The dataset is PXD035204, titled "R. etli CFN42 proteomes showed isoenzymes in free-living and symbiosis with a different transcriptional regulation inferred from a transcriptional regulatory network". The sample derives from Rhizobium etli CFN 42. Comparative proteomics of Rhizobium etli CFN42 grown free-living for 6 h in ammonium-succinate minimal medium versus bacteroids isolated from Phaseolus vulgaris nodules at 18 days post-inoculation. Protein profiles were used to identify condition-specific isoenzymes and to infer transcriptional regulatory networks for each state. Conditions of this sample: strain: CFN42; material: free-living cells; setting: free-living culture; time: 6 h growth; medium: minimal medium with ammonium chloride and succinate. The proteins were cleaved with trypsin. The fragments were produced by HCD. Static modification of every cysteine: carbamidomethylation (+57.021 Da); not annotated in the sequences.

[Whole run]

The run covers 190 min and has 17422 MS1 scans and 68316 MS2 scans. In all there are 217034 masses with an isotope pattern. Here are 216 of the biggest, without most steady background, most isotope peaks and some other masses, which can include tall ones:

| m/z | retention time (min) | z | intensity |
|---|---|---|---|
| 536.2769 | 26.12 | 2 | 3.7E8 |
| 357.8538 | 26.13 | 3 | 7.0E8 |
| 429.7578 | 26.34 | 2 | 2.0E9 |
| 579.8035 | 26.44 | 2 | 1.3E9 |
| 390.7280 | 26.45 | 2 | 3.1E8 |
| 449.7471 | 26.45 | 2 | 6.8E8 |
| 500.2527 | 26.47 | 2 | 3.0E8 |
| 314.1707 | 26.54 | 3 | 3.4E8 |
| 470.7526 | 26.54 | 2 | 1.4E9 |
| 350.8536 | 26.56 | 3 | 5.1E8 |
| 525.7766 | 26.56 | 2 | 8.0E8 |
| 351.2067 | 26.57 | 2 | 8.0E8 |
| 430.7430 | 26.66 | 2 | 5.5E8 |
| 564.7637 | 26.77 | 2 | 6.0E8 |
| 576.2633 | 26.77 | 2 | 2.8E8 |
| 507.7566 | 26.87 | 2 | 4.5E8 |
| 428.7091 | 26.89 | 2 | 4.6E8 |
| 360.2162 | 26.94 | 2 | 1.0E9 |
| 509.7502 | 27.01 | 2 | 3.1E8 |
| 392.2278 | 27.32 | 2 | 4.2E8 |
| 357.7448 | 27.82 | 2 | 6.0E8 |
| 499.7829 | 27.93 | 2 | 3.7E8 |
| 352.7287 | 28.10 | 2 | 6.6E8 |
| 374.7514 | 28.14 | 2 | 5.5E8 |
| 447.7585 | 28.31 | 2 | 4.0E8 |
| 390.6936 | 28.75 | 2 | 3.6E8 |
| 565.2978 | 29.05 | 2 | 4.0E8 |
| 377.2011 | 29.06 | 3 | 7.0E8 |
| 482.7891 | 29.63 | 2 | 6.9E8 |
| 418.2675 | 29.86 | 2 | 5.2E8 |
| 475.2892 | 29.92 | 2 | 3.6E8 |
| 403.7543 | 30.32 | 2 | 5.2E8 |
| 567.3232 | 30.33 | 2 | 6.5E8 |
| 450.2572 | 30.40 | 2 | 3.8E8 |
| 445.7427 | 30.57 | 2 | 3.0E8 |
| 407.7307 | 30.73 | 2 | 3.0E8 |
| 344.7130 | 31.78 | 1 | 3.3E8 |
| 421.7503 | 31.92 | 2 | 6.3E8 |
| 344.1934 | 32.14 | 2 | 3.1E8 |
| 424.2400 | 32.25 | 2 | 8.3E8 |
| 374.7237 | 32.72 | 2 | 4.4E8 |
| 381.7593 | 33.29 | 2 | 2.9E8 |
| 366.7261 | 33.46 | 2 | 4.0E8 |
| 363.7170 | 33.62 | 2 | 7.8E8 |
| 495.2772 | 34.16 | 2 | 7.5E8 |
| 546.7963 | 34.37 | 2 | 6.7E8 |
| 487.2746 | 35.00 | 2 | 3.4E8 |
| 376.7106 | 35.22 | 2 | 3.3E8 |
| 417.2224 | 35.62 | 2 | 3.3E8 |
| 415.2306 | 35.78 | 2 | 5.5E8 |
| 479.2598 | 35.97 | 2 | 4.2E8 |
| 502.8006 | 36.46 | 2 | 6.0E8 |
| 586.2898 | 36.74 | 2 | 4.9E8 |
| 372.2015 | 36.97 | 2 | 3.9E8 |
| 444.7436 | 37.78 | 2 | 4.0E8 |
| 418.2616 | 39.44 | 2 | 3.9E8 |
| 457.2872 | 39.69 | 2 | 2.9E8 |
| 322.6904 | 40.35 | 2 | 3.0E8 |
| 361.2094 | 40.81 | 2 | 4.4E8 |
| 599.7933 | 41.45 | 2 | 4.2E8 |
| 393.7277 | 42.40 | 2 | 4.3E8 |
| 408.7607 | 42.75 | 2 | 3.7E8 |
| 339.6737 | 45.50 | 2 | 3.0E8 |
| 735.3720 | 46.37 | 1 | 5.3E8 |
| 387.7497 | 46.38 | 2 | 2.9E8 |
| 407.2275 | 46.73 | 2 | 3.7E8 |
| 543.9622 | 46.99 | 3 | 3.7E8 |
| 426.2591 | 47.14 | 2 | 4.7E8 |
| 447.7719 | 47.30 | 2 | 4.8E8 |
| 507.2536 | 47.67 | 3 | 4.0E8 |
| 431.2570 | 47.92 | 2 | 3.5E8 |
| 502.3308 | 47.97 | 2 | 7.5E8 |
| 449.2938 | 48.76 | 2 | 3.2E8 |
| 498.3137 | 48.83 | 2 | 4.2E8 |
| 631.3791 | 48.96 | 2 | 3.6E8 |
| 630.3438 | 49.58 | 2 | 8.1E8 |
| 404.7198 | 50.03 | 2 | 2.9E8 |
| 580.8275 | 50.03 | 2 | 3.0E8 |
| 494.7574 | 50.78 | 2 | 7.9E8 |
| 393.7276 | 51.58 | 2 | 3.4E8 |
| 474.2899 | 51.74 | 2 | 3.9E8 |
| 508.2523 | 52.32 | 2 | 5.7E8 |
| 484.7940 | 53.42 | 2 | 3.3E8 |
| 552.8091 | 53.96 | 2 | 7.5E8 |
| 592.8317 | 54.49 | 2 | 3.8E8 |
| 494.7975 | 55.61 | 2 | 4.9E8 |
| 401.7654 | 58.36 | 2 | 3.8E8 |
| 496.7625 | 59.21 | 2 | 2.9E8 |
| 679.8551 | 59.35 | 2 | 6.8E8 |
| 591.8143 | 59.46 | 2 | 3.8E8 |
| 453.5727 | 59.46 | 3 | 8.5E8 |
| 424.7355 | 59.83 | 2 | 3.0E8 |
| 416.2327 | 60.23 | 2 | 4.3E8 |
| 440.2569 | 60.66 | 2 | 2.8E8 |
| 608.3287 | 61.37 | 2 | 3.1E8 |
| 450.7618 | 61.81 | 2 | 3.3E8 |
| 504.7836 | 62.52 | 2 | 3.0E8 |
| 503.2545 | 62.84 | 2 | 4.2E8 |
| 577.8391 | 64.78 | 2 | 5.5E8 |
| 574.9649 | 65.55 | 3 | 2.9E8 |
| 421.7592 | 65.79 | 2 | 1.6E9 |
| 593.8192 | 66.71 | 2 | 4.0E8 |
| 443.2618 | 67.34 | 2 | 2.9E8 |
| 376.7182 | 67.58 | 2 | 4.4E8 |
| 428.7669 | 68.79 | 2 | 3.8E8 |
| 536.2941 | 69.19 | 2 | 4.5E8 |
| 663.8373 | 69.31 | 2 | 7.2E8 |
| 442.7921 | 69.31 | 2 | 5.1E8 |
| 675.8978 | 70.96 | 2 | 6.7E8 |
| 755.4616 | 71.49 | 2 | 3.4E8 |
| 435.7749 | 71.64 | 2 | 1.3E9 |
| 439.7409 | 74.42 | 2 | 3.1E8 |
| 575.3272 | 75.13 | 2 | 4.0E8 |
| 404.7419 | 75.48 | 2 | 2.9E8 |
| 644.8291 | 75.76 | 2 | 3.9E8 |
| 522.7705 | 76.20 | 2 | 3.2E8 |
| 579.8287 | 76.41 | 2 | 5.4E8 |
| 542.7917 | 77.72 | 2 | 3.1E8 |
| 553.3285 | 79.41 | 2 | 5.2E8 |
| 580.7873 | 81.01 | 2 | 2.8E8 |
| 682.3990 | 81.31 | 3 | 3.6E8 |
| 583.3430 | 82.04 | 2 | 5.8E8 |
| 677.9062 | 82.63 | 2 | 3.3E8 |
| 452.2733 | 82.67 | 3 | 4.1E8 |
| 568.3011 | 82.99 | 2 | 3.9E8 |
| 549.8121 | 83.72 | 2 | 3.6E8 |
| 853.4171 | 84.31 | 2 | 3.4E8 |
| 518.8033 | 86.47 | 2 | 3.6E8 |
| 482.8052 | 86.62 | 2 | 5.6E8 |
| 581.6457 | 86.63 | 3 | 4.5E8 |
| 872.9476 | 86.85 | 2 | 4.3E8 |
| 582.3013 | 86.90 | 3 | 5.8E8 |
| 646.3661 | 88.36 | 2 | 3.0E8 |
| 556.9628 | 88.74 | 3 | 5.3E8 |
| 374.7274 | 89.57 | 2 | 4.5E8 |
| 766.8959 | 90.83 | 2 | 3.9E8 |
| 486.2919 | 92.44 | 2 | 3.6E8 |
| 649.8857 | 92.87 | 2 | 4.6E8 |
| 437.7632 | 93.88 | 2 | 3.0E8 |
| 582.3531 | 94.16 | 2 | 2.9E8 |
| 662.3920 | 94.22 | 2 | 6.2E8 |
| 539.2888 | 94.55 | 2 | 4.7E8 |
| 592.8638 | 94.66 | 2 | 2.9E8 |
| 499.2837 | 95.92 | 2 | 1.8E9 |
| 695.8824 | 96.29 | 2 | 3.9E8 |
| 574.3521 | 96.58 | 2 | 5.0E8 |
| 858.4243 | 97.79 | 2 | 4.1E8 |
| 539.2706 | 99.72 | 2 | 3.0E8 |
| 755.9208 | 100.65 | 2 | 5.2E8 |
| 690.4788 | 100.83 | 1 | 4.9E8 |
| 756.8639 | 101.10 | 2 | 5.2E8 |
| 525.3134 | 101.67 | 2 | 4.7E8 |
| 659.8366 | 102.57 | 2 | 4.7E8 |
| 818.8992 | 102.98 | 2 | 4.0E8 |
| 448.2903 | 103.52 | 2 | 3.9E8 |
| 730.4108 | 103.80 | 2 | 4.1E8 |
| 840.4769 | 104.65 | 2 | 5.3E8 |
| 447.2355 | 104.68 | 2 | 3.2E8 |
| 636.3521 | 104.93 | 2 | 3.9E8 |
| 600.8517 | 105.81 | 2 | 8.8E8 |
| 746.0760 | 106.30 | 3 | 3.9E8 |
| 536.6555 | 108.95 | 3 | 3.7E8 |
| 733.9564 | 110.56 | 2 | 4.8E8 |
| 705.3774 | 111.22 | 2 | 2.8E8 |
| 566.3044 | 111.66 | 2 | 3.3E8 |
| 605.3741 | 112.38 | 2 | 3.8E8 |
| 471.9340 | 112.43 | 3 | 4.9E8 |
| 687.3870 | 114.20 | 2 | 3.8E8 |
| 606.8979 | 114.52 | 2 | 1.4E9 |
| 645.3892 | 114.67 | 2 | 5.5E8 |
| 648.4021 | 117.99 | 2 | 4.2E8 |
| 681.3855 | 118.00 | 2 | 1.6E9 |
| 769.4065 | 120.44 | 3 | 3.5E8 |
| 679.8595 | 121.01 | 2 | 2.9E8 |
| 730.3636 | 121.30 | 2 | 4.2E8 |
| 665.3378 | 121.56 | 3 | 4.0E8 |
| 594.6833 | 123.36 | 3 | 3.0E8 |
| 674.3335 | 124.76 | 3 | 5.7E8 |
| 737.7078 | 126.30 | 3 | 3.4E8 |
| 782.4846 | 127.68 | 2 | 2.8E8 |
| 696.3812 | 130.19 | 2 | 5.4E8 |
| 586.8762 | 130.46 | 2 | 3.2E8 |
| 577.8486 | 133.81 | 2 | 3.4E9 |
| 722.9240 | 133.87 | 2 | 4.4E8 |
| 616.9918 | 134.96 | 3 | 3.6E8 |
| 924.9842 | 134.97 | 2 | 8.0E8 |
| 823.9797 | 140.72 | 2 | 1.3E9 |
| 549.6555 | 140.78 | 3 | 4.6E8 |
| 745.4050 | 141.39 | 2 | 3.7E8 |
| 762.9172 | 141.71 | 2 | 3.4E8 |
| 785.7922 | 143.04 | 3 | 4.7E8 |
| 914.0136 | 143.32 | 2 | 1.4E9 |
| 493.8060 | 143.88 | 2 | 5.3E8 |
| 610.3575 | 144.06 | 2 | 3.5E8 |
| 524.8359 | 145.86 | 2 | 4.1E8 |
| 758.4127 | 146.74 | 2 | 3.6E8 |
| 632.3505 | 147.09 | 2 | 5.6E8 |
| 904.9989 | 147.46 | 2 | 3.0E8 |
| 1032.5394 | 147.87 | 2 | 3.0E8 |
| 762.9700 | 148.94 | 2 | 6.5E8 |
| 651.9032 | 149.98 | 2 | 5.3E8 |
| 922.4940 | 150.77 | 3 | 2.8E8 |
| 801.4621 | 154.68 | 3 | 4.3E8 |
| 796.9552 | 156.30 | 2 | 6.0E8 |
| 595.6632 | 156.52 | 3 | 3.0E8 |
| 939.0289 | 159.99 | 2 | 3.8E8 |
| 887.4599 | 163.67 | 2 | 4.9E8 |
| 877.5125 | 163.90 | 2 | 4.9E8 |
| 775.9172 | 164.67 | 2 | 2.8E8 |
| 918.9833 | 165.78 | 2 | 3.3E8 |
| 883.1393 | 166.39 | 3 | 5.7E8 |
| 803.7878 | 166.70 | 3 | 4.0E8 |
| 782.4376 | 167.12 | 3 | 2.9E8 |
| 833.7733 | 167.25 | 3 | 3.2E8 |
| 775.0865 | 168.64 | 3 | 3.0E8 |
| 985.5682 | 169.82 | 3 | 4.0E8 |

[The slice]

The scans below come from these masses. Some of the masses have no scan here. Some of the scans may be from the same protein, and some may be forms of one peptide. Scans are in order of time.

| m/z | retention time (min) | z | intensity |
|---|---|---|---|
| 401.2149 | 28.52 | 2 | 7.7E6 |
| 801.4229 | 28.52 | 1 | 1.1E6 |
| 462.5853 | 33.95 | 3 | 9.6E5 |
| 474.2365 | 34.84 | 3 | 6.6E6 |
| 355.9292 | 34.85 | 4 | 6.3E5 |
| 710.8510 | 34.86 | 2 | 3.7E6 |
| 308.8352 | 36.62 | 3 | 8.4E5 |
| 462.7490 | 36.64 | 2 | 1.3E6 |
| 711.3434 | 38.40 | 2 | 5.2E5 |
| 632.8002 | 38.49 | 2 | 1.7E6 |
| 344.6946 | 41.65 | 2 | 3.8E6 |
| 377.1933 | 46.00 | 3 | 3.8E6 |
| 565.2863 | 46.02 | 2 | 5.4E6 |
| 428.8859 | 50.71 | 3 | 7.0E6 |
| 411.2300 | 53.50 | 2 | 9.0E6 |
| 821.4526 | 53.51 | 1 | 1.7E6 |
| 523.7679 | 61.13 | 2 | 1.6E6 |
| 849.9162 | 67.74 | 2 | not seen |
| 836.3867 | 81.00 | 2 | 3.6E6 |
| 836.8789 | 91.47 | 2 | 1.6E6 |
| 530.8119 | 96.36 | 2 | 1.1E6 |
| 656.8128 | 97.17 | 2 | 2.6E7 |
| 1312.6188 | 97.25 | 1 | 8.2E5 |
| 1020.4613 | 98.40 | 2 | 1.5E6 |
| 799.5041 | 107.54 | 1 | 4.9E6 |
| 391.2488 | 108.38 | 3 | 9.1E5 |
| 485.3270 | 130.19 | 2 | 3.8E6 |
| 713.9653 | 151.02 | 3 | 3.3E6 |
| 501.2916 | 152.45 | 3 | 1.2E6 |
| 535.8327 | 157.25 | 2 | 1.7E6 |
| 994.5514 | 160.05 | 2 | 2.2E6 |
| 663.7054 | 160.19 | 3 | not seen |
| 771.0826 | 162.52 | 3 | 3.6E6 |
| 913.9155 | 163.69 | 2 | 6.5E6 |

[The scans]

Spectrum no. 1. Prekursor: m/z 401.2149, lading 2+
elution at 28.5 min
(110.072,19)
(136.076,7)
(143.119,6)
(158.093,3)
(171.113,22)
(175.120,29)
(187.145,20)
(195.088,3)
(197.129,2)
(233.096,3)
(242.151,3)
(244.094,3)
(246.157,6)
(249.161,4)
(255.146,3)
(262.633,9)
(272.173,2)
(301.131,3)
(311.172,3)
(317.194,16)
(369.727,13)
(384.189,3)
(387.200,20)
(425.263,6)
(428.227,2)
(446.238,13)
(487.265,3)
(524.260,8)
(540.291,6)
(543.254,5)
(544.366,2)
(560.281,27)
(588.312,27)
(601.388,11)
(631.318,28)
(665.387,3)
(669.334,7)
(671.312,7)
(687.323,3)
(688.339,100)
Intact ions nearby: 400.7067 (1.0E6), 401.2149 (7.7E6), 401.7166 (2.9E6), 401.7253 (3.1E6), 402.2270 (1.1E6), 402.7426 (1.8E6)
Fragment assignments:
* 175.120 = y(1)
* 246.157 = y(2)
* 317.194 = y(3)
* 446.238 = y(4)
* 560.281 = y(5)
* 631.318 = y(6)
* 688.339 = y(7)
* 171.113 = b(2)
* 242.151 = b(3)
* 158.093 = y(1)-17
* 428.227 = y(4)-18
* 543.254 = y(5)-17
* 671.312 = y(7)-17
* 143.119 = a(2)
* 244.094 = int(NE)
Call: LGANEAAR, 99%
Protein: Hypothetical conserved protein (RHE_CH03907, Q2K3D3)

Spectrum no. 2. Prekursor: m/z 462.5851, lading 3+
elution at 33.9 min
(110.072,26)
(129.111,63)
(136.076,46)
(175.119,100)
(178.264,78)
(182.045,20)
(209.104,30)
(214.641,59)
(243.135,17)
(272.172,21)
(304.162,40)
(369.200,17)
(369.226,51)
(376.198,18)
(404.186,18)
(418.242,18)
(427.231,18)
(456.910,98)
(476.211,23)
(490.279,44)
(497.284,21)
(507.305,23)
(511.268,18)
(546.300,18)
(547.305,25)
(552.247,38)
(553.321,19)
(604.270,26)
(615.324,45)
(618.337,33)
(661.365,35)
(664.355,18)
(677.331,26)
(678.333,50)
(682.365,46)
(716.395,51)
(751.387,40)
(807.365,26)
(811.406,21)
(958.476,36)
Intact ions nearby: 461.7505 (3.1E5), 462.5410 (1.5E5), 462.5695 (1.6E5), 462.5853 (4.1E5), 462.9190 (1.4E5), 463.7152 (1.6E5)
Fragment assignments:
* 175.119 = y(1)
* 272.172 = y(2)
* 214.641 = y(3)^2
* 615.324 = y(10)^2
* 490.279 = b(4)
* 618.337 = b(5)
* 958.476 = b(8)
* 751.387 = y(6)-17
* 376.198 = y(6)-17^2
* 456.910 = p-17^3
* 136.076 = Imm-Y
Call: RLGYQPQDRPR, 99%
Protein: Hypothetical conserved protein (RHE_PF00236, Q2JZ60)

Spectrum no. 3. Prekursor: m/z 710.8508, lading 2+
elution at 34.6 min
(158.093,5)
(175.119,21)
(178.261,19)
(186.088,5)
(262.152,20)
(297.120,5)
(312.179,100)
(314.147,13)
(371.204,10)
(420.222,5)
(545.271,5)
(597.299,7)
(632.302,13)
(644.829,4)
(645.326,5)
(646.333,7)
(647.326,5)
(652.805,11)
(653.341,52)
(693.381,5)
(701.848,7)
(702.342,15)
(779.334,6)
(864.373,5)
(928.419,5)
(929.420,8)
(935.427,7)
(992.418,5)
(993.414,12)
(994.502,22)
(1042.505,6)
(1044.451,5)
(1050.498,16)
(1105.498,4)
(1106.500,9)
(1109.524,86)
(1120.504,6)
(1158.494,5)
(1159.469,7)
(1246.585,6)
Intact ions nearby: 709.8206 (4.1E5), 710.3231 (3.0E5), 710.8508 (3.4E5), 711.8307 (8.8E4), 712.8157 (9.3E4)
Fragment assignments:
* 175.119 = y(1)
* 312.179 = y(2)
* 1050.498 = y(9)
* 653.341 = y(11)^2
* 371.204 = b(3)
* 597.299 = b(5)
* 994.502 = b(9)
* 1109.524 = b(10)
* 1246.585 = b(11)
* 158.093 = y(1)-17
* 935.427 = y(8)-18
* 644.829 = y(11)-17^2
* 701.848 = p-18^2
* 702.342 = p-17^2
* 645.326 = y(11)-17^2 13C
Call: DVRPESPVNDHR, 99%
Protein: Hypothetical conserved protein (RHE_CH03907, Q2K3D3)
Further peaks fit a co-eluting peptide: NAQIEGNM[Oxidation]PEGSR (2+), giving b(2) 186.088, y(2) 262.152, b(3) 314.147, y(5) 545.271, y(9) 992.418, y(10) 1105.498

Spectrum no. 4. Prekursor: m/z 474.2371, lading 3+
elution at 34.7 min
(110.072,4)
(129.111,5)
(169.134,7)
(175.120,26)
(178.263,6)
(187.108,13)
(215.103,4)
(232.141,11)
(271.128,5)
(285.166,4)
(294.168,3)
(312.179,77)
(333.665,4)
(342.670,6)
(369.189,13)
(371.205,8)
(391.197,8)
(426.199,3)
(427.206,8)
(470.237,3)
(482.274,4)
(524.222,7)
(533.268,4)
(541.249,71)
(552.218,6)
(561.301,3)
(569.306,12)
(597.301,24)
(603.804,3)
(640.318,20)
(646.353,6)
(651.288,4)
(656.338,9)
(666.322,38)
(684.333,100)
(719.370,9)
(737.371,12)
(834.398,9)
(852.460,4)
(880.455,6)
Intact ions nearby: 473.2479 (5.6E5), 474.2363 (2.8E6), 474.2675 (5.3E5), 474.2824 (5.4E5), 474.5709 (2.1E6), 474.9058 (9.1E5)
Same neutral mass as scan 3, at another charge and at about the same time. Shared peaks include that scan's b(3), b(5), y(1) and y(2).
Fragment assignments:
* 175.120 = y(1)
* 312.179 = y(2)
* 427.206 = y(3)
* 541.249 = y(4)
* 271.128 = y(4)^2
* 640.318 = y(5)
* 737.371 = y(6)
* 369.189 = y(6)^2
* 603.804 = y(10)^2
* 215.103 = b(2)
* 371.205 = b(3)
* 597.301 = b(5)
* 684.333 = b(6)
* 342.670 = b(6)^2
* 391.197 = b(7)^2
* 880.455 = b(8)
* 294.168 = y(2)-18
* 524.222 = y(4)-17
* 666.322 = b(6)-18
* 333.665 = b(6)-18^2
* 187.108 = a(2)
* 569.306 = a(5)
* 656.338 = a(6)
* 852.460 = a(8)
* 426.199 = int(PVND)
* 470.237 = int(RPES)
* 482.274 = int(VRPE)
* 110.072 = Imm-H
Call: DVRPESPVNDHR, 99%
Protein: Hypothetical conserved protein (RHE_CH03907, Q2K3D3)

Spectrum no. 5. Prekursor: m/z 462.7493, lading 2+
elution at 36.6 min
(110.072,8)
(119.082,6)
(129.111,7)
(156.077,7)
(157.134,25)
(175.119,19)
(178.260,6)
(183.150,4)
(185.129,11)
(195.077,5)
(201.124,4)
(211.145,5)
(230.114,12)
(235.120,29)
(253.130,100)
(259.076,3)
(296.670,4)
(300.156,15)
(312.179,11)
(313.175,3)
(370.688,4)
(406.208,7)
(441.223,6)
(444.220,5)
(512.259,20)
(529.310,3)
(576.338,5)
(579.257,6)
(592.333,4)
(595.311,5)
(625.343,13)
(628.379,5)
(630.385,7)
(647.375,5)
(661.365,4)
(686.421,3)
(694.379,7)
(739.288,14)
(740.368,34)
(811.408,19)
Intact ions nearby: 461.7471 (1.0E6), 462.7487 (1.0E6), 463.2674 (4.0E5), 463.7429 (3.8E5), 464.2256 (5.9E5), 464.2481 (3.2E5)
Fragment assignments:
* 175.119 = y(1)
* 312.179 = y(2)
* 441.223 = y(3)
* 512.259 = y(4)
* 625.343 = y(5)
* 313.175 = y(5)^2
* 740.368 = y(6)
* 370.688 = y(6)^2
* 811.408 = y(7)
* 406.208 = y(7)^2
* 185.129 = b(2)
* 300.156 = b(3)
* 595.311 = b(6)-18
* 157.134 = a(2)
* 110.072 = Imm-H
Call: LADLAEHR, 99%
Protein: Probable transcriptional regulator protein, LysR family (RHE_PE00225, Q2K0L3)

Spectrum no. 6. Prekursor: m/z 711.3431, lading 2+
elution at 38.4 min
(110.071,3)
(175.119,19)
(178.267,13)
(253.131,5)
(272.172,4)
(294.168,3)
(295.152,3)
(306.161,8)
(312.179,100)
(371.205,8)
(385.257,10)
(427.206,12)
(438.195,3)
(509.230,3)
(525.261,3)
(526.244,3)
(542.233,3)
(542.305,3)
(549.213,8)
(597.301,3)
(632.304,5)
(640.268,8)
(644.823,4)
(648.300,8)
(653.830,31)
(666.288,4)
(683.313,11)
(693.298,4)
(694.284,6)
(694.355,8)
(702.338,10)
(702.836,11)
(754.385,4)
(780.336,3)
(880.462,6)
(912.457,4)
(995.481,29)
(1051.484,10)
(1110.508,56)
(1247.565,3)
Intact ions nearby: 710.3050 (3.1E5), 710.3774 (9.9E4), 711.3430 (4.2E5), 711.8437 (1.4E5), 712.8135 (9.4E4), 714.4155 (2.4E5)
Against scan 4, this peptide measures about 0.98 Da heavier. The peaks in common include that scan's b(3), b(5), b(8), y(1), y(2) and y(3). Shifted by that mass: that scan's y(4) to 542.233.
Fragment assignments:
* 175.119 = y(1)
* 312.179 = y(2)
* 427.206 = y(3)
* 542.233 = y(4)
* 1051.484 = y(9)
* 526.244 = y(9)^2
* 653.830 = y(11)^2
* 371.205 = b(3)
* 597.301 = b(5)
* 880.462 = b(8)
* 995.481 = b(9)
* 1110.508 = b(10)
* 1247.565 = b(11)
* 294.168 = y(2)-18
* 295.152 = y(2)-17
* 644.823 = y(11)-18^2
* 702.338 = p-18^2
* 702.836 = p-17^2
* 110.071 = Imm-H
Call: DVRPESPVN[Deamidated]DHR, 99%
Protein: Hypothetical conserved protein (RHE_CH03907, Q2K3D3)

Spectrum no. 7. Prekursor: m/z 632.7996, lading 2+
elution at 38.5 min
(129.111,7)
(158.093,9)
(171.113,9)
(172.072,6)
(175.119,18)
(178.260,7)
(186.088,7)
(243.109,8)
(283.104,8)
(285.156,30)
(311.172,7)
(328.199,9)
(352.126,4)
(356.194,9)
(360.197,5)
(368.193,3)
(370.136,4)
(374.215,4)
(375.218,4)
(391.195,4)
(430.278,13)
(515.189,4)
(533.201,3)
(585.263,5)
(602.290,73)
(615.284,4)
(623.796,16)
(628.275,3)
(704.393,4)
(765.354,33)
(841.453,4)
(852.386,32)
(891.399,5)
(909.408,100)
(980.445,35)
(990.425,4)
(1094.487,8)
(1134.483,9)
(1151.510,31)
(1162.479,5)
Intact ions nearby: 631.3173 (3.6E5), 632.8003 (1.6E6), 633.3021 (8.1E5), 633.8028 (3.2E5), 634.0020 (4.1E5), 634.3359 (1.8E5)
Fragment assignments:
* 175.119 = y(1)
* 391.195 = y(3)
* 602.290 = y(5)
* 765.354 = y(6)
* 852.386 = y(7)
* 909.408 = y(8)
* 980.445 = y(9)
* 1094.487 = y(10)
* 1151.510 = y(11)
* 171.113 = b(2)
* 285.156 = b(3)
* 356.194 = b(4)
* 158.093 = y(1)-17
* 585.263 = y(5)-17
* 891.399 = y(8)-18
* 1134.483 = y(11)-17
* 328.199 = a(4)
* 623.796 = p-18^2
* 172.072 = int(GN)
* 186.088 = int(NA)
* 243.109 = int(GNA)
Call: IGNAGSYPNSER, 99%
Protein: Hypothetical conserved protein (RHE_PF00236, Q2JZ60)

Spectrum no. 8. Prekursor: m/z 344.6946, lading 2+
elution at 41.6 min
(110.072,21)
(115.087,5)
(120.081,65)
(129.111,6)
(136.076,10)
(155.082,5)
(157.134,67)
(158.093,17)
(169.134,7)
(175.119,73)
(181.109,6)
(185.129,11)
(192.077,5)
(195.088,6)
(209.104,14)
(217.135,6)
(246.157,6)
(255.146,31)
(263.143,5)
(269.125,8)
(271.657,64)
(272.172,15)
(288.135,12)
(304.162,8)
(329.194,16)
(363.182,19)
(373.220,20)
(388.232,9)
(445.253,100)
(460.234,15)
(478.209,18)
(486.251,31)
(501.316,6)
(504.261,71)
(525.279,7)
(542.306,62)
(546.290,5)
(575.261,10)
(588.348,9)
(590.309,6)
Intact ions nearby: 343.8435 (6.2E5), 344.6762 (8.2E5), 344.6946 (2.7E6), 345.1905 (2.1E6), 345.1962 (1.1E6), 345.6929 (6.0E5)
Fragment assignments: no assignments
Call: unknown

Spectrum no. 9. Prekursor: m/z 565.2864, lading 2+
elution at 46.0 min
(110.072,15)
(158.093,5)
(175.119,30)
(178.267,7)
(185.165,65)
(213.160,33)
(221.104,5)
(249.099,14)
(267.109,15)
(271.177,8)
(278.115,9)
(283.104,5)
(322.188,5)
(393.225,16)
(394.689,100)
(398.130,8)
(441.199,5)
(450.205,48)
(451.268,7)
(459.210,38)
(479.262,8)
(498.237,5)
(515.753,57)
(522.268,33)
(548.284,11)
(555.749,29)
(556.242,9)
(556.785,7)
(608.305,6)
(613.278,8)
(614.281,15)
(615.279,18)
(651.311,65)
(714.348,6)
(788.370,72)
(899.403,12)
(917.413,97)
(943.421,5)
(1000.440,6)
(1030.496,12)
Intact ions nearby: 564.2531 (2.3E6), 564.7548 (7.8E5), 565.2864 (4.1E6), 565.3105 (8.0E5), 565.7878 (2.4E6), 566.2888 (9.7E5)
Fragment assignments:
* 175.119 = y(1)
* 322.188 = y(2)
* 393.225 = y(3)
* 522.268 = y(4)
* 651.311 = y(5)
* 788.370 = y(6)
* 394.689 = y(6)^2
* 917.413 = y(7)
* 459.210 = y(7)^2
* 1030.496 = y(8)
* 515.753 = y(8)^2
* 213.160 = b(2)
* 479.262 = b(4)
* 608.305 = b(5)
* 158.093 = y(1)-17
* 899.403 = y(7)-18
* 450.205 = y(7)-18^2
* 185.165 = a(2)
* 451.268 = a(4)
* 249.099 = int(EH-18)
* 267.109 = int(EH)
* 110.072 = Imm-H
Call: VLEHEEAFR, 99%
Protein: D-alanyl-D-alanine carboxypeptidase protein (dacF2, Q2K3K6)

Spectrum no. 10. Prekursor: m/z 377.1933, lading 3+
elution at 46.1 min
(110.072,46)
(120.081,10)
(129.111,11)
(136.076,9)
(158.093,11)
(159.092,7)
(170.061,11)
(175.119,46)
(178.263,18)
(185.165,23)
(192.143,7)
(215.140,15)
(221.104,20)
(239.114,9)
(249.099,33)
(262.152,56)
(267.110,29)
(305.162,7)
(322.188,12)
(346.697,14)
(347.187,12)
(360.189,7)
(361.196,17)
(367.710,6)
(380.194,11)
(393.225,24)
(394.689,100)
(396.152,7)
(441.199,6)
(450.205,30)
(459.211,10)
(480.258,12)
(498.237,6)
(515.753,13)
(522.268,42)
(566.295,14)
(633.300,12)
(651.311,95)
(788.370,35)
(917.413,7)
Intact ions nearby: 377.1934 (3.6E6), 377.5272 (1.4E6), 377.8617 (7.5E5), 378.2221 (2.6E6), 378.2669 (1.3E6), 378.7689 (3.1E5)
The same neutral mass as scan 9, at another charge and at about the same time. The peaks in common include that scan's y(3), y(4), y(5), y(6), y(6)^2, y(7), y(7)^2 and y(8)^2.
Fragment assignments:
* 175.119 = y(1)
* 322.188 = y(2)
* 393.225 = y(3)
* 522.268 = y(4)
* 651.311 = y(5)
* 788.370 = y(6)
* 394.689 = y(6)^2
* 917.413 = y(7)
* 459.211 = y(7)^2
* 515.753 = y(8)^2
* 158.093 = y(1)-17
* 305.162 = y(2)-17
* 633.300 = y(5)-18
* 450.205 = y(7)-18^2
* 185.165 = a(2)
* 239.114 = int(EH-28)
* 249.099 = int(EH-18)
* 267.110 = int(EH)
* 380.194 = int(LEH)
* 396.152 = int(EHE)
* 110.072 = Imm-H
* 120.081 = Imm-F
Call: VLEHEEAFR, 99%
Protein: D-alanyl-D-alanine carboxypeptidase protein (dacF2, Q2K3K6)

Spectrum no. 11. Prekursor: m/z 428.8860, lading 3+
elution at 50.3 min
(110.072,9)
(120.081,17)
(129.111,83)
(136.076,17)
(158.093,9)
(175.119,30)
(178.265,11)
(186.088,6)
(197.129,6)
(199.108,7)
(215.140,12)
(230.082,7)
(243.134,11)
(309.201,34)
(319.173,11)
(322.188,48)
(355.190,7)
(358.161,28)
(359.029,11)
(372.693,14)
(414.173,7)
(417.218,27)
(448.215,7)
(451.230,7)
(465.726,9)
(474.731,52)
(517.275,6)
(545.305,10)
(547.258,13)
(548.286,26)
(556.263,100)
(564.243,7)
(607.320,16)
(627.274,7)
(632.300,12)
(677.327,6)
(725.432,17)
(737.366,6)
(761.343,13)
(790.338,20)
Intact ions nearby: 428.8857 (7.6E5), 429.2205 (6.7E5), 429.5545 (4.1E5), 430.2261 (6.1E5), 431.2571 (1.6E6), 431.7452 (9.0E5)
Fragment assignments: no assignments
Call: none found

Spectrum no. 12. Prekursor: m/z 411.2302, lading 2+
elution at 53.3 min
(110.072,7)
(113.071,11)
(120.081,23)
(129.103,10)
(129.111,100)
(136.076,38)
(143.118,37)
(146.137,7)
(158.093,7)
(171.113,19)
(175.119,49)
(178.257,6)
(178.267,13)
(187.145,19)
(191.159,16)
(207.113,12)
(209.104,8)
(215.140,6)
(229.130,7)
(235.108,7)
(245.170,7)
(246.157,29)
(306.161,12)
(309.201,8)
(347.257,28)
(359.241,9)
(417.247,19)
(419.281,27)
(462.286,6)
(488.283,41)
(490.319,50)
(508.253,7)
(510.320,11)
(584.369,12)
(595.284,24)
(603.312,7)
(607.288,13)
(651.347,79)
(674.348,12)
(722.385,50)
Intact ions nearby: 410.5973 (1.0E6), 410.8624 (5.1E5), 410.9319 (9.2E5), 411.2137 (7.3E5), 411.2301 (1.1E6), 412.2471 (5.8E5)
Fragment assignments:
* 175.119 = y(1)
* 246.157 = y(2)
* 488.283 = y(4)
* 651.347 = y(5)
* 171.113 = b(2)
* 158.093 = y(1)-17
* 229.130 = y(2)-17
* 143.118 = a(2)
* 136.076 = Imm-Y
Call: GLYLEAR, 90%
Protein: Hypothetical conserved protein (RHE_CH03907, Q2K3D3)

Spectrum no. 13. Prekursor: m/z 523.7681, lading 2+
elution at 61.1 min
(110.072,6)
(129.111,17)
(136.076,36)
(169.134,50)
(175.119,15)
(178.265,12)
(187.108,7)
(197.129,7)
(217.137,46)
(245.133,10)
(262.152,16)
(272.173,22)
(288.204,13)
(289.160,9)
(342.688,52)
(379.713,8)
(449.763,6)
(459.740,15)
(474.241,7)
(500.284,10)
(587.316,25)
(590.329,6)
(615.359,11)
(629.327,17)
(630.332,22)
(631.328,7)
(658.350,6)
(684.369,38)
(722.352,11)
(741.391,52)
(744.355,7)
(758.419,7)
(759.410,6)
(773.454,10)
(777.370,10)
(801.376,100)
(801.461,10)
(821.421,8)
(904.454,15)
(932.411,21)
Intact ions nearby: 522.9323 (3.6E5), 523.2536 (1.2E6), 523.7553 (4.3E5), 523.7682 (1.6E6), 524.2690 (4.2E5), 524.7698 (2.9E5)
Fragment assignments:
* 175.119 = y(1)
* 587.316 = y(5)
* 684.369 = y(6)
* 342.688 = y(6)^2
* 741.391 = y(7)
* 904.454 = y(8)
* 136.076 = Imm-Y
Call: AAYGPPISDR, 99%
Protein: Hypothetical conserved protein (RHE_CH01025, Q2KBF1)

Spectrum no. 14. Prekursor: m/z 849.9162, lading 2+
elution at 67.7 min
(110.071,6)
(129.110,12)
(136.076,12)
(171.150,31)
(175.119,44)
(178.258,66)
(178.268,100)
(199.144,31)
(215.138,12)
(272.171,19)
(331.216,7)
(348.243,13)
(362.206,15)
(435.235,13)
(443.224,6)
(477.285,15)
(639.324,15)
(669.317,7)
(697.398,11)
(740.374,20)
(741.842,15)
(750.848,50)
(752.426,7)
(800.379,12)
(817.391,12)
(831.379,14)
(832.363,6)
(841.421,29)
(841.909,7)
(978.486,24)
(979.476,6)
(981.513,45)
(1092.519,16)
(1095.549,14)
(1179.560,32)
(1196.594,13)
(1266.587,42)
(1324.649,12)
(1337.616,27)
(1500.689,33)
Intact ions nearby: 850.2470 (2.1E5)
Fragment assignments:
* 175.119 = y(1)
* 272.171 = y(2)
* 435.235 = y(3)
* 639.324 = y(5)
* 740.374 = y(6)
* 841.421 = y(7)
* 978.486 = y(8)
* 1092.519 = y(9)
* 1179.560 = y(10)
* 1266.587 = y(11)
* 1337.616 = y(12)
* 669.317 = y(12)^2
* 1500.689 = y(13)
* 750.848 = y(13)^2
* 800.379 = y(14)^2
* 199.144 = b(2)
* 362.206 = b(3)
* 741.842 = y(13)-18^2
* 171.150 = a(2)
* 110.071 = Imm-H
* 136.076 = Imm-Y
Call: VVYASSNHTTGFYPR, 99%
Protein: Hypothetical conserved protein (RHE_PF00236, Q2JZ60)

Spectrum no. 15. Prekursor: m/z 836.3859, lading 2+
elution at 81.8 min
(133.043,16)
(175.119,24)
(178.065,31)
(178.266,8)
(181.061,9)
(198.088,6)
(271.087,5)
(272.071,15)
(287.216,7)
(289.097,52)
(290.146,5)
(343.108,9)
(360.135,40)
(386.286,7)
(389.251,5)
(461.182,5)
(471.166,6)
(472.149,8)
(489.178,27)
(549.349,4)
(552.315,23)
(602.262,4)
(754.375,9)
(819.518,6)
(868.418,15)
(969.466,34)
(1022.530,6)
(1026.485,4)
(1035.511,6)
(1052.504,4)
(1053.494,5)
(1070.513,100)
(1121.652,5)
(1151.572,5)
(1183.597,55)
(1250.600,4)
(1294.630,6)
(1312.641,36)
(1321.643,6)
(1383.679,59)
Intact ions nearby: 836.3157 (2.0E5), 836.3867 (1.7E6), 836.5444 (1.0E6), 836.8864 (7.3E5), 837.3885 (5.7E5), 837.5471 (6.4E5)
Fragment assignments:
* 175.119 = y(1)
* 389.251 = y(3)
* 552.315 = y(4)
* 754.375 = y(6)
* 868.418 = y(7)
* 969.466 = y(8)
* 1070.513 = y(9)
* 1183.597 = y(10)
* 1312.641 = y(11)
* 1383.679 = y(12)
* 289.097 = b(2)
* 360.135 = b(3)
* 489.178 = b(4)
* 602.262 = b(5)
* 1052.504 = y(9)-18
* 1053.494 = y(9)-17
* 1294.630 = y(11)-18
* 271.087 = b(2)-18
* 272.071 = b(2)-17
* 343.108 = b(3)-17
* 471.166 = b(4)-18
* 472.149 = b(4)-17
* 133.043 = a(1)
* 461.182 = a(4)
Call: CQAEITTNSDYTIR, 99%
Protein: Hypothetical conserved protein (RHE_CH01025, Q2KBF1)

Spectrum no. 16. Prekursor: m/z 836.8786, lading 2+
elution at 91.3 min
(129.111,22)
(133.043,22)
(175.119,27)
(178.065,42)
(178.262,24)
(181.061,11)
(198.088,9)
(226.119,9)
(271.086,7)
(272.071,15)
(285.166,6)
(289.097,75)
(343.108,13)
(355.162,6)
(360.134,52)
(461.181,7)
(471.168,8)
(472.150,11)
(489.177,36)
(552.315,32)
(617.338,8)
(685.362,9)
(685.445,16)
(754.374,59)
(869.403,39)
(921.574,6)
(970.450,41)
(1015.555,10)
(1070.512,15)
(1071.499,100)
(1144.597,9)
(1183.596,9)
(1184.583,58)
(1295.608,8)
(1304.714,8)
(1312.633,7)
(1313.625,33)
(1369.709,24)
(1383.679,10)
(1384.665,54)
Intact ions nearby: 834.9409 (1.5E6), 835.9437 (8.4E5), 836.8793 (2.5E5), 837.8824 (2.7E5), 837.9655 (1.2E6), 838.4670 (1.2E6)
Against scan 15, this peptide measures about 0.99 Da heavier. Recurring here: that scan's b(2), b(3), b(4), y(1), y(4) and y(6). Shifted by that mass: that scan's y(7) to 869.403, y(8) to 970.450, y(9) to 1071.499, y(10) to 1184.583, y(11) to 1313.625.
Fragment assignments:
* 175.119 = y(1)
* 552.315 = y(4)
* 754.374 = y(6)
* 869.403 = y(7)
* 970.450 = y(8)
* 1071.499 = y(9)
* 1184.583 = y(10)
* 1313.625 = y(11)
* 1384.665 = y(12)
* 289.097 = b(2)
* 360.134 = b(3)
* 489.177 = b(4)
* 1295.608 = y(11)-18
* 271.086 = b(2)-18
* 272.071 = b(2)-17
* 343.108 = b(3)-17
* 471.168 = b(4)-18
* 472.150 = b(4)-17
* 133.043 = a(1)
* 461.181 = a(4)
Call: CQAEITTN[Deamidated]SDYTIR, 99%
Protein: Hypothetical conserved protein (RHE_CH01025, Q2KBF1)

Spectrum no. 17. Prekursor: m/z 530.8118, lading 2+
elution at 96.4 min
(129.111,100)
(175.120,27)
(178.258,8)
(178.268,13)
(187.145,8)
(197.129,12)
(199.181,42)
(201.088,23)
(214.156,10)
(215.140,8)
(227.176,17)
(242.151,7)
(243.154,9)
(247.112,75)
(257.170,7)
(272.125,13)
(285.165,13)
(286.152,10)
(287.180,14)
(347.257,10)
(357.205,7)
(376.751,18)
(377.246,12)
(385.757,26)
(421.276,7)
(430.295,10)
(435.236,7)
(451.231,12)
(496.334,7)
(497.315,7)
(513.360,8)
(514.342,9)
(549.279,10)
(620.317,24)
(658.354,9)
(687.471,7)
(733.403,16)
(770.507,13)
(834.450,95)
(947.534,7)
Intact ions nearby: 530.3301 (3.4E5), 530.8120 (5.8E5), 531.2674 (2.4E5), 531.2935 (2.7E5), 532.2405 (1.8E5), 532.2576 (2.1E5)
Fragment assignments:
* 175.120 = y(1)
* 435.236 = y(3)
* 549.279 = y(4)
* 620.317 = y(5)
* 733.403 = y(6)
* 834.450 = y(7)
* 947.534 = y(8)
* 227.176 = b(2)
* 199.181 = a(2)
Call: IITLANPYR, 99%
Protein: Probable transcriptional regulator protein, LysR family (RHE_PE00225, Q2K0L3)

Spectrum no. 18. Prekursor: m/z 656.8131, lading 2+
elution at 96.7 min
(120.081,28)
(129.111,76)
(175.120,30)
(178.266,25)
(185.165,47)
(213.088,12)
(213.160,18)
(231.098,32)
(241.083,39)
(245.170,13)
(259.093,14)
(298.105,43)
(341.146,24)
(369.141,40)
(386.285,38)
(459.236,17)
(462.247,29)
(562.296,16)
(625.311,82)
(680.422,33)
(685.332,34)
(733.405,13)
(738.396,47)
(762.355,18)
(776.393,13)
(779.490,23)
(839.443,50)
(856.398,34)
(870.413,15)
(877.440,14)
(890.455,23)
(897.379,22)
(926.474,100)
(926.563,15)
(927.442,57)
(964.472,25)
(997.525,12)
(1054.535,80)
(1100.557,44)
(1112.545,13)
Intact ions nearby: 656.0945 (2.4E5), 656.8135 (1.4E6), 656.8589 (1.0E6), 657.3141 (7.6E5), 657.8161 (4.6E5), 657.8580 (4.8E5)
Fragment assignments:
* 175.120 = y(1)
* 462.247 = y(3)
* 625.311 = y(4)
* 738.396 = y(5)
* 839.443 = y(6)
* 926.474 = y(7)
* 1054.535 = y(9)
* 259.093 = b(2)
* 241.083 = b(2)-18
* 298.105 = b(3)-18
* 369.141 = b(4)-18
* 231.098 = a(2)
Call: EEGASTIYTWR, 99%
Protein: Hypothetical conserved protein (RHE_CH01025, Q2KBF1)

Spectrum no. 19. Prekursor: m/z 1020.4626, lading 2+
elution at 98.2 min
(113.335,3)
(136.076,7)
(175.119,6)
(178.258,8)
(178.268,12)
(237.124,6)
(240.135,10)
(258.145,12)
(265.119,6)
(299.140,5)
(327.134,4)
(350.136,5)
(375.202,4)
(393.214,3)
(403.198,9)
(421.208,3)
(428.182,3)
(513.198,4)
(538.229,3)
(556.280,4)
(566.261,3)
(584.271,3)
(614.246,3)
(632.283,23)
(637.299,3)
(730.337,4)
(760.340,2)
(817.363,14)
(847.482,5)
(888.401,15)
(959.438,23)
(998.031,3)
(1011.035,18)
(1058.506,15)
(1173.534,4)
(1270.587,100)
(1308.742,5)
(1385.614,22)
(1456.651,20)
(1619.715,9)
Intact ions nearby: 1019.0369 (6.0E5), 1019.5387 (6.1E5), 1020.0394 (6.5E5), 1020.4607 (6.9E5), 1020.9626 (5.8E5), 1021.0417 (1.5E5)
Fragment assignments:
* 175.119 = y(1)
* 375.202 = y(3)
* 632.283 = y(5)
* 760.340 = y(6)
* 817.363 = y(7)
* 888.401 = y(8)
* 959.438 = y(9)
* 1058.506 = y(10)
* 1173.534 = y(11)
* 1270.587 = y(12)
* 1385.614 = y(13)
* 1456.651 = y(14)
* 1619.715 = y(15)
* 258.145 = b(3)
* 421.208 = b(4)
* 584.271 = b(5)
* 240.135 = b(3)-18
* 403.198 = b(4)-18
* 566.261 = b(5)-18
* 637.299 = b(6)-18
* 393.214 = a(4)
* 556.280 = a(5)
* 237.124 = int(TY-28)
* 265.119 = int(TY)
* 299.140 = int(YY-28)
* 327.134 = int(YY)
* 350.136 = int(YAD)
* 428.182 = int(TYY)
* 513.198 = int(YYAD)
* 136.076 = Imm-Y
Call: GVTYYADPDVAAGQPCAER, 99%
Protein: Glucose dehydrogenase (Pyrroloquinoline-quinone) protein (gcd, Q2KAV9)

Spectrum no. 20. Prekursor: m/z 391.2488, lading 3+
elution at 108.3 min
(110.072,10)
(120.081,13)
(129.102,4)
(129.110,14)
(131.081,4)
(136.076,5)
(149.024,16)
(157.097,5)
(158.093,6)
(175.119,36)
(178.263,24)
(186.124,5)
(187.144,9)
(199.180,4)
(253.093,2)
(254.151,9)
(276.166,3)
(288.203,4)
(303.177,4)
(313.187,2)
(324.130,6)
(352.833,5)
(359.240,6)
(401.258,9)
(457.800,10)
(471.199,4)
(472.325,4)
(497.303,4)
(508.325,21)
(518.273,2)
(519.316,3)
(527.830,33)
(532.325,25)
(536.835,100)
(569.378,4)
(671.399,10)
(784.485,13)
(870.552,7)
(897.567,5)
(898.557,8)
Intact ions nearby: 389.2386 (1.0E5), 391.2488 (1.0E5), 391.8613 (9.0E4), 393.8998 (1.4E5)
Fragment assignments:
* 175.119 = y(1)
* 288.203 = y(2)
* 532.325 = y(4)
* 401.258 = y(6)^2
* 457.800 = y(7)^2
* 508.325 = y(8)^2
* 536.835 = y(9)^2
* 157.097 = b(2)
* 158.093 = y(1)-17
* 671.399 = y(5)-17
* 784.485 = y(6)-17
* 897.567 = y(7)-17
* 527.830 = y(9)-18^2
* 129.102 = a(2)
* 120.081 = Imm-F
Call: VGTLLRPFLR, 99%
Protein: Hypothetical conserved protein (RHE_PF00236, Q2JZ60)

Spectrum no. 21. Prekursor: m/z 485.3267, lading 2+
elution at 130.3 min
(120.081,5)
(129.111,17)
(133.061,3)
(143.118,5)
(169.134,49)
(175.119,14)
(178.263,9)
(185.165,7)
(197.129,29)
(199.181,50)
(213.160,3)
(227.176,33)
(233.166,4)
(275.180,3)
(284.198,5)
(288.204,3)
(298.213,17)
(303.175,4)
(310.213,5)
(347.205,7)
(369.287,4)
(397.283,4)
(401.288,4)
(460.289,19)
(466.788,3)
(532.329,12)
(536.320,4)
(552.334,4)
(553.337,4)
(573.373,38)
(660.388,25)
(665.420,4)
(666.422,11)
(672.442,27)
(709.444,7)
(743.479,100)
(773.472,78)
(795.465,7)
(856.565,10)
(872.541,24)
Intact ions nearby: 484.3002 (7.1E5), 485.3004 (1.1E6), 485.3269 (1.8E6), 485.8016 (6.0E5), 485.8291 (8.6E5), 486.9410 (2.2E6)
Fragment assignments:
* 175.119 = y(1)
* 347.205 = y(3)
* 460.289 = y(4)
* 573.373 = y(5)
* 672.442 = y(6)
* 743.479 = y(7)
* 856.565 = y(8)
* 227.176 = b(2)
* 298.213 = b(3)
* 397.283 = b(4)
* 199.181 = a(2)
* 369.287 = a(4)
* 185.165 = int(VL-28)
* 213.160 = int(VL)
* 284.198 = int(LAV)
Call: LLAVLLTAR, 99%
Protein: Hypothetical conserved protein (RHE_CH03907, Q2K3D3)

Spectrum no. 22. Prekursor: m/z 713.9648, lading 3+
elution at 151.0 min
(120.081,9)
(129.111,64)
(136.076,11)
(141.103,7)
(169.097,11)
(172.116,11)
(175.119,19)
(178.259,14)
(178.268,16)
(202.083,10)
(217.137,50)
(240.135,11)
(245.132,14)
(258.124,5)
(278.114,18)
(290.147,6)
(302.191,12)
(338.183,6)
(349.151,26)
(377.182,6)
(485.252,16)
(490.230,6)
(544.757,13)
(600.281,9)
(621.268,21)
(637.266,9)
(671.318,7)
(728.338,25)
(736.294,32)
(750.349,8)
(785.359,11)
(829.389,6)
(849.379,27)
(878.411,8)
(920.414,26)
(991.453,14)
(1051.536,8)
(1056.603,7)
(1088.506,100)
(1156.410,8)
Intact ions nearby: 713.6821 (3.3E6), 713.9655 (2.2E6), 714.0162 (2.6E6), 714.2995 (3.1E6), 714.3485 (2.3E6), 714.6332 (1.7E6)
Fragment assignments: no assignments
Call: not identified

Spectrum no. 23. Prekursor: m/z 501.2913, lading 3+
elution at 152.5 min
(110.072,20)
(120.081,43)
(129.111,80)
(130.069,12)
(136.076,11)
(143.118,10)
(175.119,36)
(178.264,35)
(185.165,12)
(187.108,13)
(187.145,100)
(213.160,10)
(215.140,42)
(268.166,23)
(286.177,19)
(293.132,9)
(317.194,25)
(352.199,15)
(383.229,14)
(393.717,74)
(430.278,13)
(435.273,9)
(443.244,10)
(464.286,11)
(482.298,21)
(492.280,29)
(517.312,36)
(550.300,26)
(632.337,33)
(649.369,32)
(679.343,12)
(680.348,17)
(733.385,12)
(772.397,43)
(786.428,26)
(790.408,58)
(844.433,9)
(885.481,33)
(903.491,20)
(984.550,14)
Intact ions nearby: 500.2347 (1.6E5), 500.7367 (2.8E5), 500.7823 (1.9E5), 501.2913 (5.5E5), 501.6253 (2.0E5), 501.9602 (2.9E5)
Fragment assignments:
* 175.119 = y(1)
* 317.194 = y(3)
* 430.278 = y(4)
* 517.312 = y(5)
* 632.337 = y(6)
* 733.385 = y(7)
* 790.408 = y(8)
* 903.491 = y(9)
* 215.140 = b(2)
* 772.397 = y(8)-18
* 885.481 = y(9)-18
* 443.244 = y(9)-18^2
* 984.550 = y(10)-18
* 383.229 = b(4)-18
* 482.298 = b(5)-18
* 187.145 = a(2)
* 185.165 = int(LV-28)
* 187.108 = int(VS)
* 213.160 = int(LV)
* 268.166 = int(VSV-18)
* 286.177 = int(VSV)
Call: TLVSVVLGTDSLAAR, 99%
Protein: D-alanyl-D-alanine carboxypeptidase protein (dacF2, Q2K3K6)

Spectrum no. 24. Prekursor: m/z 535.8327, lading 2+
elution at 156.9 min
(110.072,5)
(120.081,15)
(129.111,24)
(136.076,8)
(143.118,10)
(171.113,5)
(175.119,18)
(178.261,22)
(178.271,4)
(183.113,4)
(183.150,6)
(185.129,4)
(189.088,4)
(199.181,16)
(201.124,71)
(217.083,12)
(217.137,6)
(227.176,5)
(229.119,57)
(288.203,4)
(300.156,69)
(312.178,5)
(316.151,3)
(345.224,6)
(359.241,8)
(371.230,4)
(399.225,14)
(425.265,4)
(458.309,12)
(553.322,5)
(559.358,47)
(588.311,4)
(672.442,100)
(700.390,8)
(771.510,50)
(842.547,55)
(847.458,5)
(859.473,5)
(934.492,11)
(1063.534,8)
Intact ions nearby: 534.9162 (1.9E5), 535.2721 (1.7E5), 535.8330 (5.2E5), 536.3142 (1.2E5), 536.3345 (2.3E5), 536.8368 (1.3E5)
Fragment assignments:
* 175.119 = y(1)
* 288.203 = y(2)
* 359.241 = y(3)
* 458.309 = y(4)
* 559.358 = y(5)
* 672.442 = y(6)
* 771.510 = y(7)
* 842.547 = y(8)
* 229.119 = b(2)
* 300.156 = b(3)
* 399.225 = b(4)
* 201.124 = a(2)
* 371.230 = a(4)
* 143.118 = int(AV-28)
* 171.113 = int(AV)
* 185.129 = int(LA)
Call: DLAVLTVALR, 99%
Protein: D-alanyl-D-alanine carboxypeptidase protein (dacF2, Q2K3K6)

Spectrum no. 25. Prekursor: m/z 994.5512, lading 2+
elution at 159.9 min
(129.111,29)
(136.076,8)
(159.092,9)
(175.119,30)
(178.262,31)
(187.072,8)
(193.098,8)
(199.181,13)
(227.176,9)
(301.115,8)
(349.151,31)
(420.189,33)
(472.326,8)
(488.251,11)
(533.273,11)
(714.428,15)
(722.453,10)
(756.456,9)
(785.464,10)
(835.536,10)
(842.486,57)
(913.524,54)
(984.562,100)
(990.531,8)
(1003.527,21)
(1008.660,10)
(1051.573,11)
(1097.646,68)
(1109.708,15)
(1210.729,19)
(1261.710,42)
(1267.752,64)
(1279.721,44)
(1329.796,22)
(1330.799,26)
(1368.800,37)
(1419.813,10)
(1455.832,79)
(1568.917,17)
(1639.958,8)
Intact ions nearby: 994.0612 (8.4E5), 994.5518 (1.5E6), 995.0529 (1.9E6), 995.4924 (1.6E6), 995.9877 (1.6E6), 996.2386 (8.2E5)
Fragment assignments:
* 175.119 = y(1)
* 472.326 = y(4)
* 714.428 = y(7)
* 785.464 = y(8)
* 842.486 = y(9)
* 913.524 = y(10)
* 984.562 = y(11)
* 1097.646 = y(12)
* 1210.729 = y(13)
* 1267.752 = y(14)
* 1368.800 = y(15)
* 1455.832 = y(16)
* 1568.917 = y(17)
* 1639.958 = y(18)
* 349.151 = b(3)
* 420.189 = b(4)
* 533.273 = b(5)
* 193.098 = a(2)
* 199.181 = int(LI-28)
* 227.176 = int(LI)
* 136.076 = Imm-Y
Call: GYQALSTGLIAAGAGNALLAR, 99%
Protein: Hypothetical conserved protein (RHE_CH03907, Q2K3D3)

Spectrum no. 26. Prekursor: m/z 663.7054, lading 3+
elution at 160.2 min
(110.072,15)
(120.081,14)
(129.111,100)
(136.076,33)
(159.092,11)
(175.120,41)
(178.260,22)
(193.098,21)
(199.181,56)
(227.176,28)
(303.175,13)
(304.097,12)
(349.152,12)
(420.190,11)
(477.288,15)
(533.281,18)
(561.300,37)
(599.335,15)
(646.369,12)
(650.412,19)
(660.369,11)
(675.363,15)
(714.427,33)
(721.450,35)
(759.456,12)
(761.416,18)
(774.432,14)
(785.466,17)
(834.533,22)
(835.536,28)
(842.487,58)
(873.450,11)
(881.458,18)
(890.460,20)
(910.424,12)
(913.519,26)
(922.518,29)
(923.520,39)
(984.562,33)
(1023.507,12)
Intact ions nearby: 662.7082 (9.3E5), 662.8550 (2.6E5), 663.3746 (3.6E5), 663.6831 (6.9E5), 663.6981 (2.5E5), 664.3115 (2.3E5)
Fragment assignments:
* 175.120 = y(1)
* 714.427 = y(7)
* 785.466 = y(8)
* 842.487 = y(9)
* 913.519 = y(10)
* 984.562 = y(11)
* 349.152 = b(3)
* 420.190 = b(4)
* 873.450 = b(9)-18
* 193.098 = a(2)
* 136.076 = Imm-Y
Call: GYQALSTGLIAAGAGNALLAR as its M+1 isotope, 90%
Protein: Hypothetical conserved protein (RHE_CH03907, Q2K3D3)

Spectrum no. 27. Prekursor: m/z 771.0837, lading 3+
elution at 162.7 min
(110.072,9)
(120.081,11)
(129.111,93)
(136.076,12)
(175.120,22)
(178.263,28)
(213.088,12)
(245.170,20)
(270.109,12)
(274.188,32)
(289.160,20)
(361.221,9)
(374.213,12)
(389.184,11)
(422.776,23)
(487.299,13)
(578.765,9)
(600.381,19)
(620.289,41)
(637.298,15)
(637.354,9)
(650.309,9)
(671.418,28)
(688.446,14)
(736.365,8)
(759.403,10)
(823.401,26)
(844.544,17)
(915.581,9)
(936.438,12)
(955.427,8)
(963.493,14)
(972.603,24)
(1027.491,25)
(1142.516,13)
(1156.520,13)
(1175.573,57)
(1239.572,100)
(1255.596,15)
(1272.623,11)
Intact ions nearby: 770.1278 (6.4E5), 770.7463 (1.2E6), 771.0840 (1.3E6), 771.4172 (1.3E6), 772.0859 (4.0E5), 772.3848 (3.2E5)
Fragment assignments: no assignments
Call: unassigned

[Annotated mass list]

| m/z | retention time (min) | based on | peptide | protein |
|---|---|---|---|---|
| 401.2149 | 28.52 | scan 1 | LGANEAAR | Hypothetical conserved protein (Q2K3D3) |
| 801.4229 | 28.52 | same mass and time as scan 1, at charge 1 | LGANEAAR | Hypothetical conserved protein (Q2K3D3) |
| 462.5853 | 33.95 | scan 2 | RLGYQPQDRPR | Hypothetical conserved protein (Q2JZ60) |
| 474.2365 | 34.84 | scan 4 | DVRPESPVNDHR | Hypothetical conserved protein (Q2K3D3) |
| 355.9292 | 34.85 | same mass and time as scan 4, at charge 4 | DVRPESPVNDHR | Hypothetical conserved protein (Q2K3D3) |
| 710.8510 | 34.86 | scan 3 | DVRPESPVNDHR | Hypothetical conserved protein (Q2K3D3) |
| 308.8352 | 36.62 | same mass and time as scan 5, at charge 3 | LADLAEHR | Probable transcriptional regulator protein, LysR family (Q2K0L3) |
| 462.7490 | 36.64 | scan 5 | LADLAEHR | Probable transcriptional regulator protein, LysR family (Q2K0L3) |
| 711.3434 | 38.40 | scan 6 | DVRPESPVN[Deamidated]DHR | Hypothetical conserved protein (Q2K3D3) |
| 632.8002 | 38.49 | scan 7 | IGNAGSYPNSER | Hypothetical conserved protein (Q2JZ60) |
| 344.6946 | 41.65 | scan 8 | not assigned | - |
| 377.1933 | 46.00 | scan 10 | VLEHEEAFR | dacF2 |
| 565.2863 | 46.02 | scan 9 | VLEHEEAFR | dacF2 |
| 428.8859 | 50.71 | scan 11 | not assigned | - |
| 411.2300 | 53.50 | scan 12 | GLYLEAR | Hypothetical conserved protein (Q2K3D3) |
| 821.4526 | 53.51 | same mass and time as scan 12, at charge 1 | GLYLEAR | Hypothetical conserved protein (Q2K3D3) |
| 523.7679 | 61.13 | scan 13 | AAYGPPISDR | Hypothetical conserved protein (Q2KBF1) |
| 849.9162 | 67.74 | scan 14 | VVYASSNHTTGFYPR | Hypothetical conserved protein (Q2JZ60) |
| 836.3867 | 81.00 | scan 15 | CQAEITTNSDYTIR | Hypothetical conserved protein (Q2KBF1) |
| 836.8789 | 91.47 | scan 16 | CQAEITTN[Deamidated]SDYTIR | Hypothetical conserved protein (Q2KBF1) |
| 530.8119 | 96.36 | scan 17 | IITLANPYR | Probable transcriptional regulator protein, LysR family (Q2K0L3) |
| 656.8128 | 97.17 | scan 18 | EEGASTIYTWR | Hypothetical conserved protein (Q2KBF1) |
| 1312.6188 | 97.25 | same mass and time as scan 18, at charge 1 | EEGASTIYTWR | Hypothetical conserved protein (Q2KBF1) |
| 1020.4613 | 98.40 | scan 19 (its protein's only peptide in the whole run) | GVTYYADPDVAAGQPCAER | gcd (rests on one peptide) |
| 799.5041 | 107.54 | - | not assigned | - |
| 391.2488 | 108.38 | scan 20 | VGTLLRPFLR | Hypothetical conserved protein (Q2JZ60) |
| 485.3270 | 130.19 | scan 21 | LLAVLLTAR | Hypothetical conserved protein (Q2K3D3) |
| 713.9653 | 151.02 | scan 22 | not assigned | - |
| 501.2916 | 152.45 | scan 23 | TLVSVVLGTDSLAAR | dacF2 |
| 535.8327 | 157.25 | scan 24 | DLAVLTVALR | dacF2 |
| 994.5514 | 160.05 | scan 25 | GYQALSTGLIAAGAGNALLAR | Hypothetical conserved protein (Q2K3D3) |
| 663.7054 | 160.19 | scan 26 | GYQALSTGLIAAGAGNALLAR as its M+1 isotope | Hypothetical conserved protein (Q2K3D3) |
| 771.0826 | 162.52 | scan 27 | not assigned | - |
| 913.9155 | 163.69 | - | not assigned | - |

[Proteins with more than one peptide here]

- Scans 1, 3, 4, 6, 12, 21, 25 and 26: 5 peptides of Hypothetical conserved protein (RHE_CH03907, Q2K3D3). These scans cover residues 84-104, 159-165, 167-174, 228-236 and 455-466 of its 535 residues.
- Scans 2, 7, 14 and 20: 4 peptides of Hypothetical conserved protein (RHE_PF00236, Q2JZ60). These scans cover residues 13-22, 104-118, 161-172 and 219-229 of its 276 residues.
- Scans 5 and 17: 2 peptides of Probable transcriptional regulator protein, LysR family (RHE_PE00225, Q2K0L3). These scans cover residues 191-207 of its 332 residues.
- Scans 9, 10, 23 and 24: 3 peptides of D-alanyl-D-alanine carboxypeptidase protein (dacF2, Q2K3K6). These scans cover residues 30-38, 158-167 and 227-241 of its 360 residues.
- Scans 13, 15, 16 and 18: 3 peptides of Hypothetical conserved protein (RHE_CH01025, Q2KBF1). These scans cover residues 42-62 and 96-109 of its 135 residues.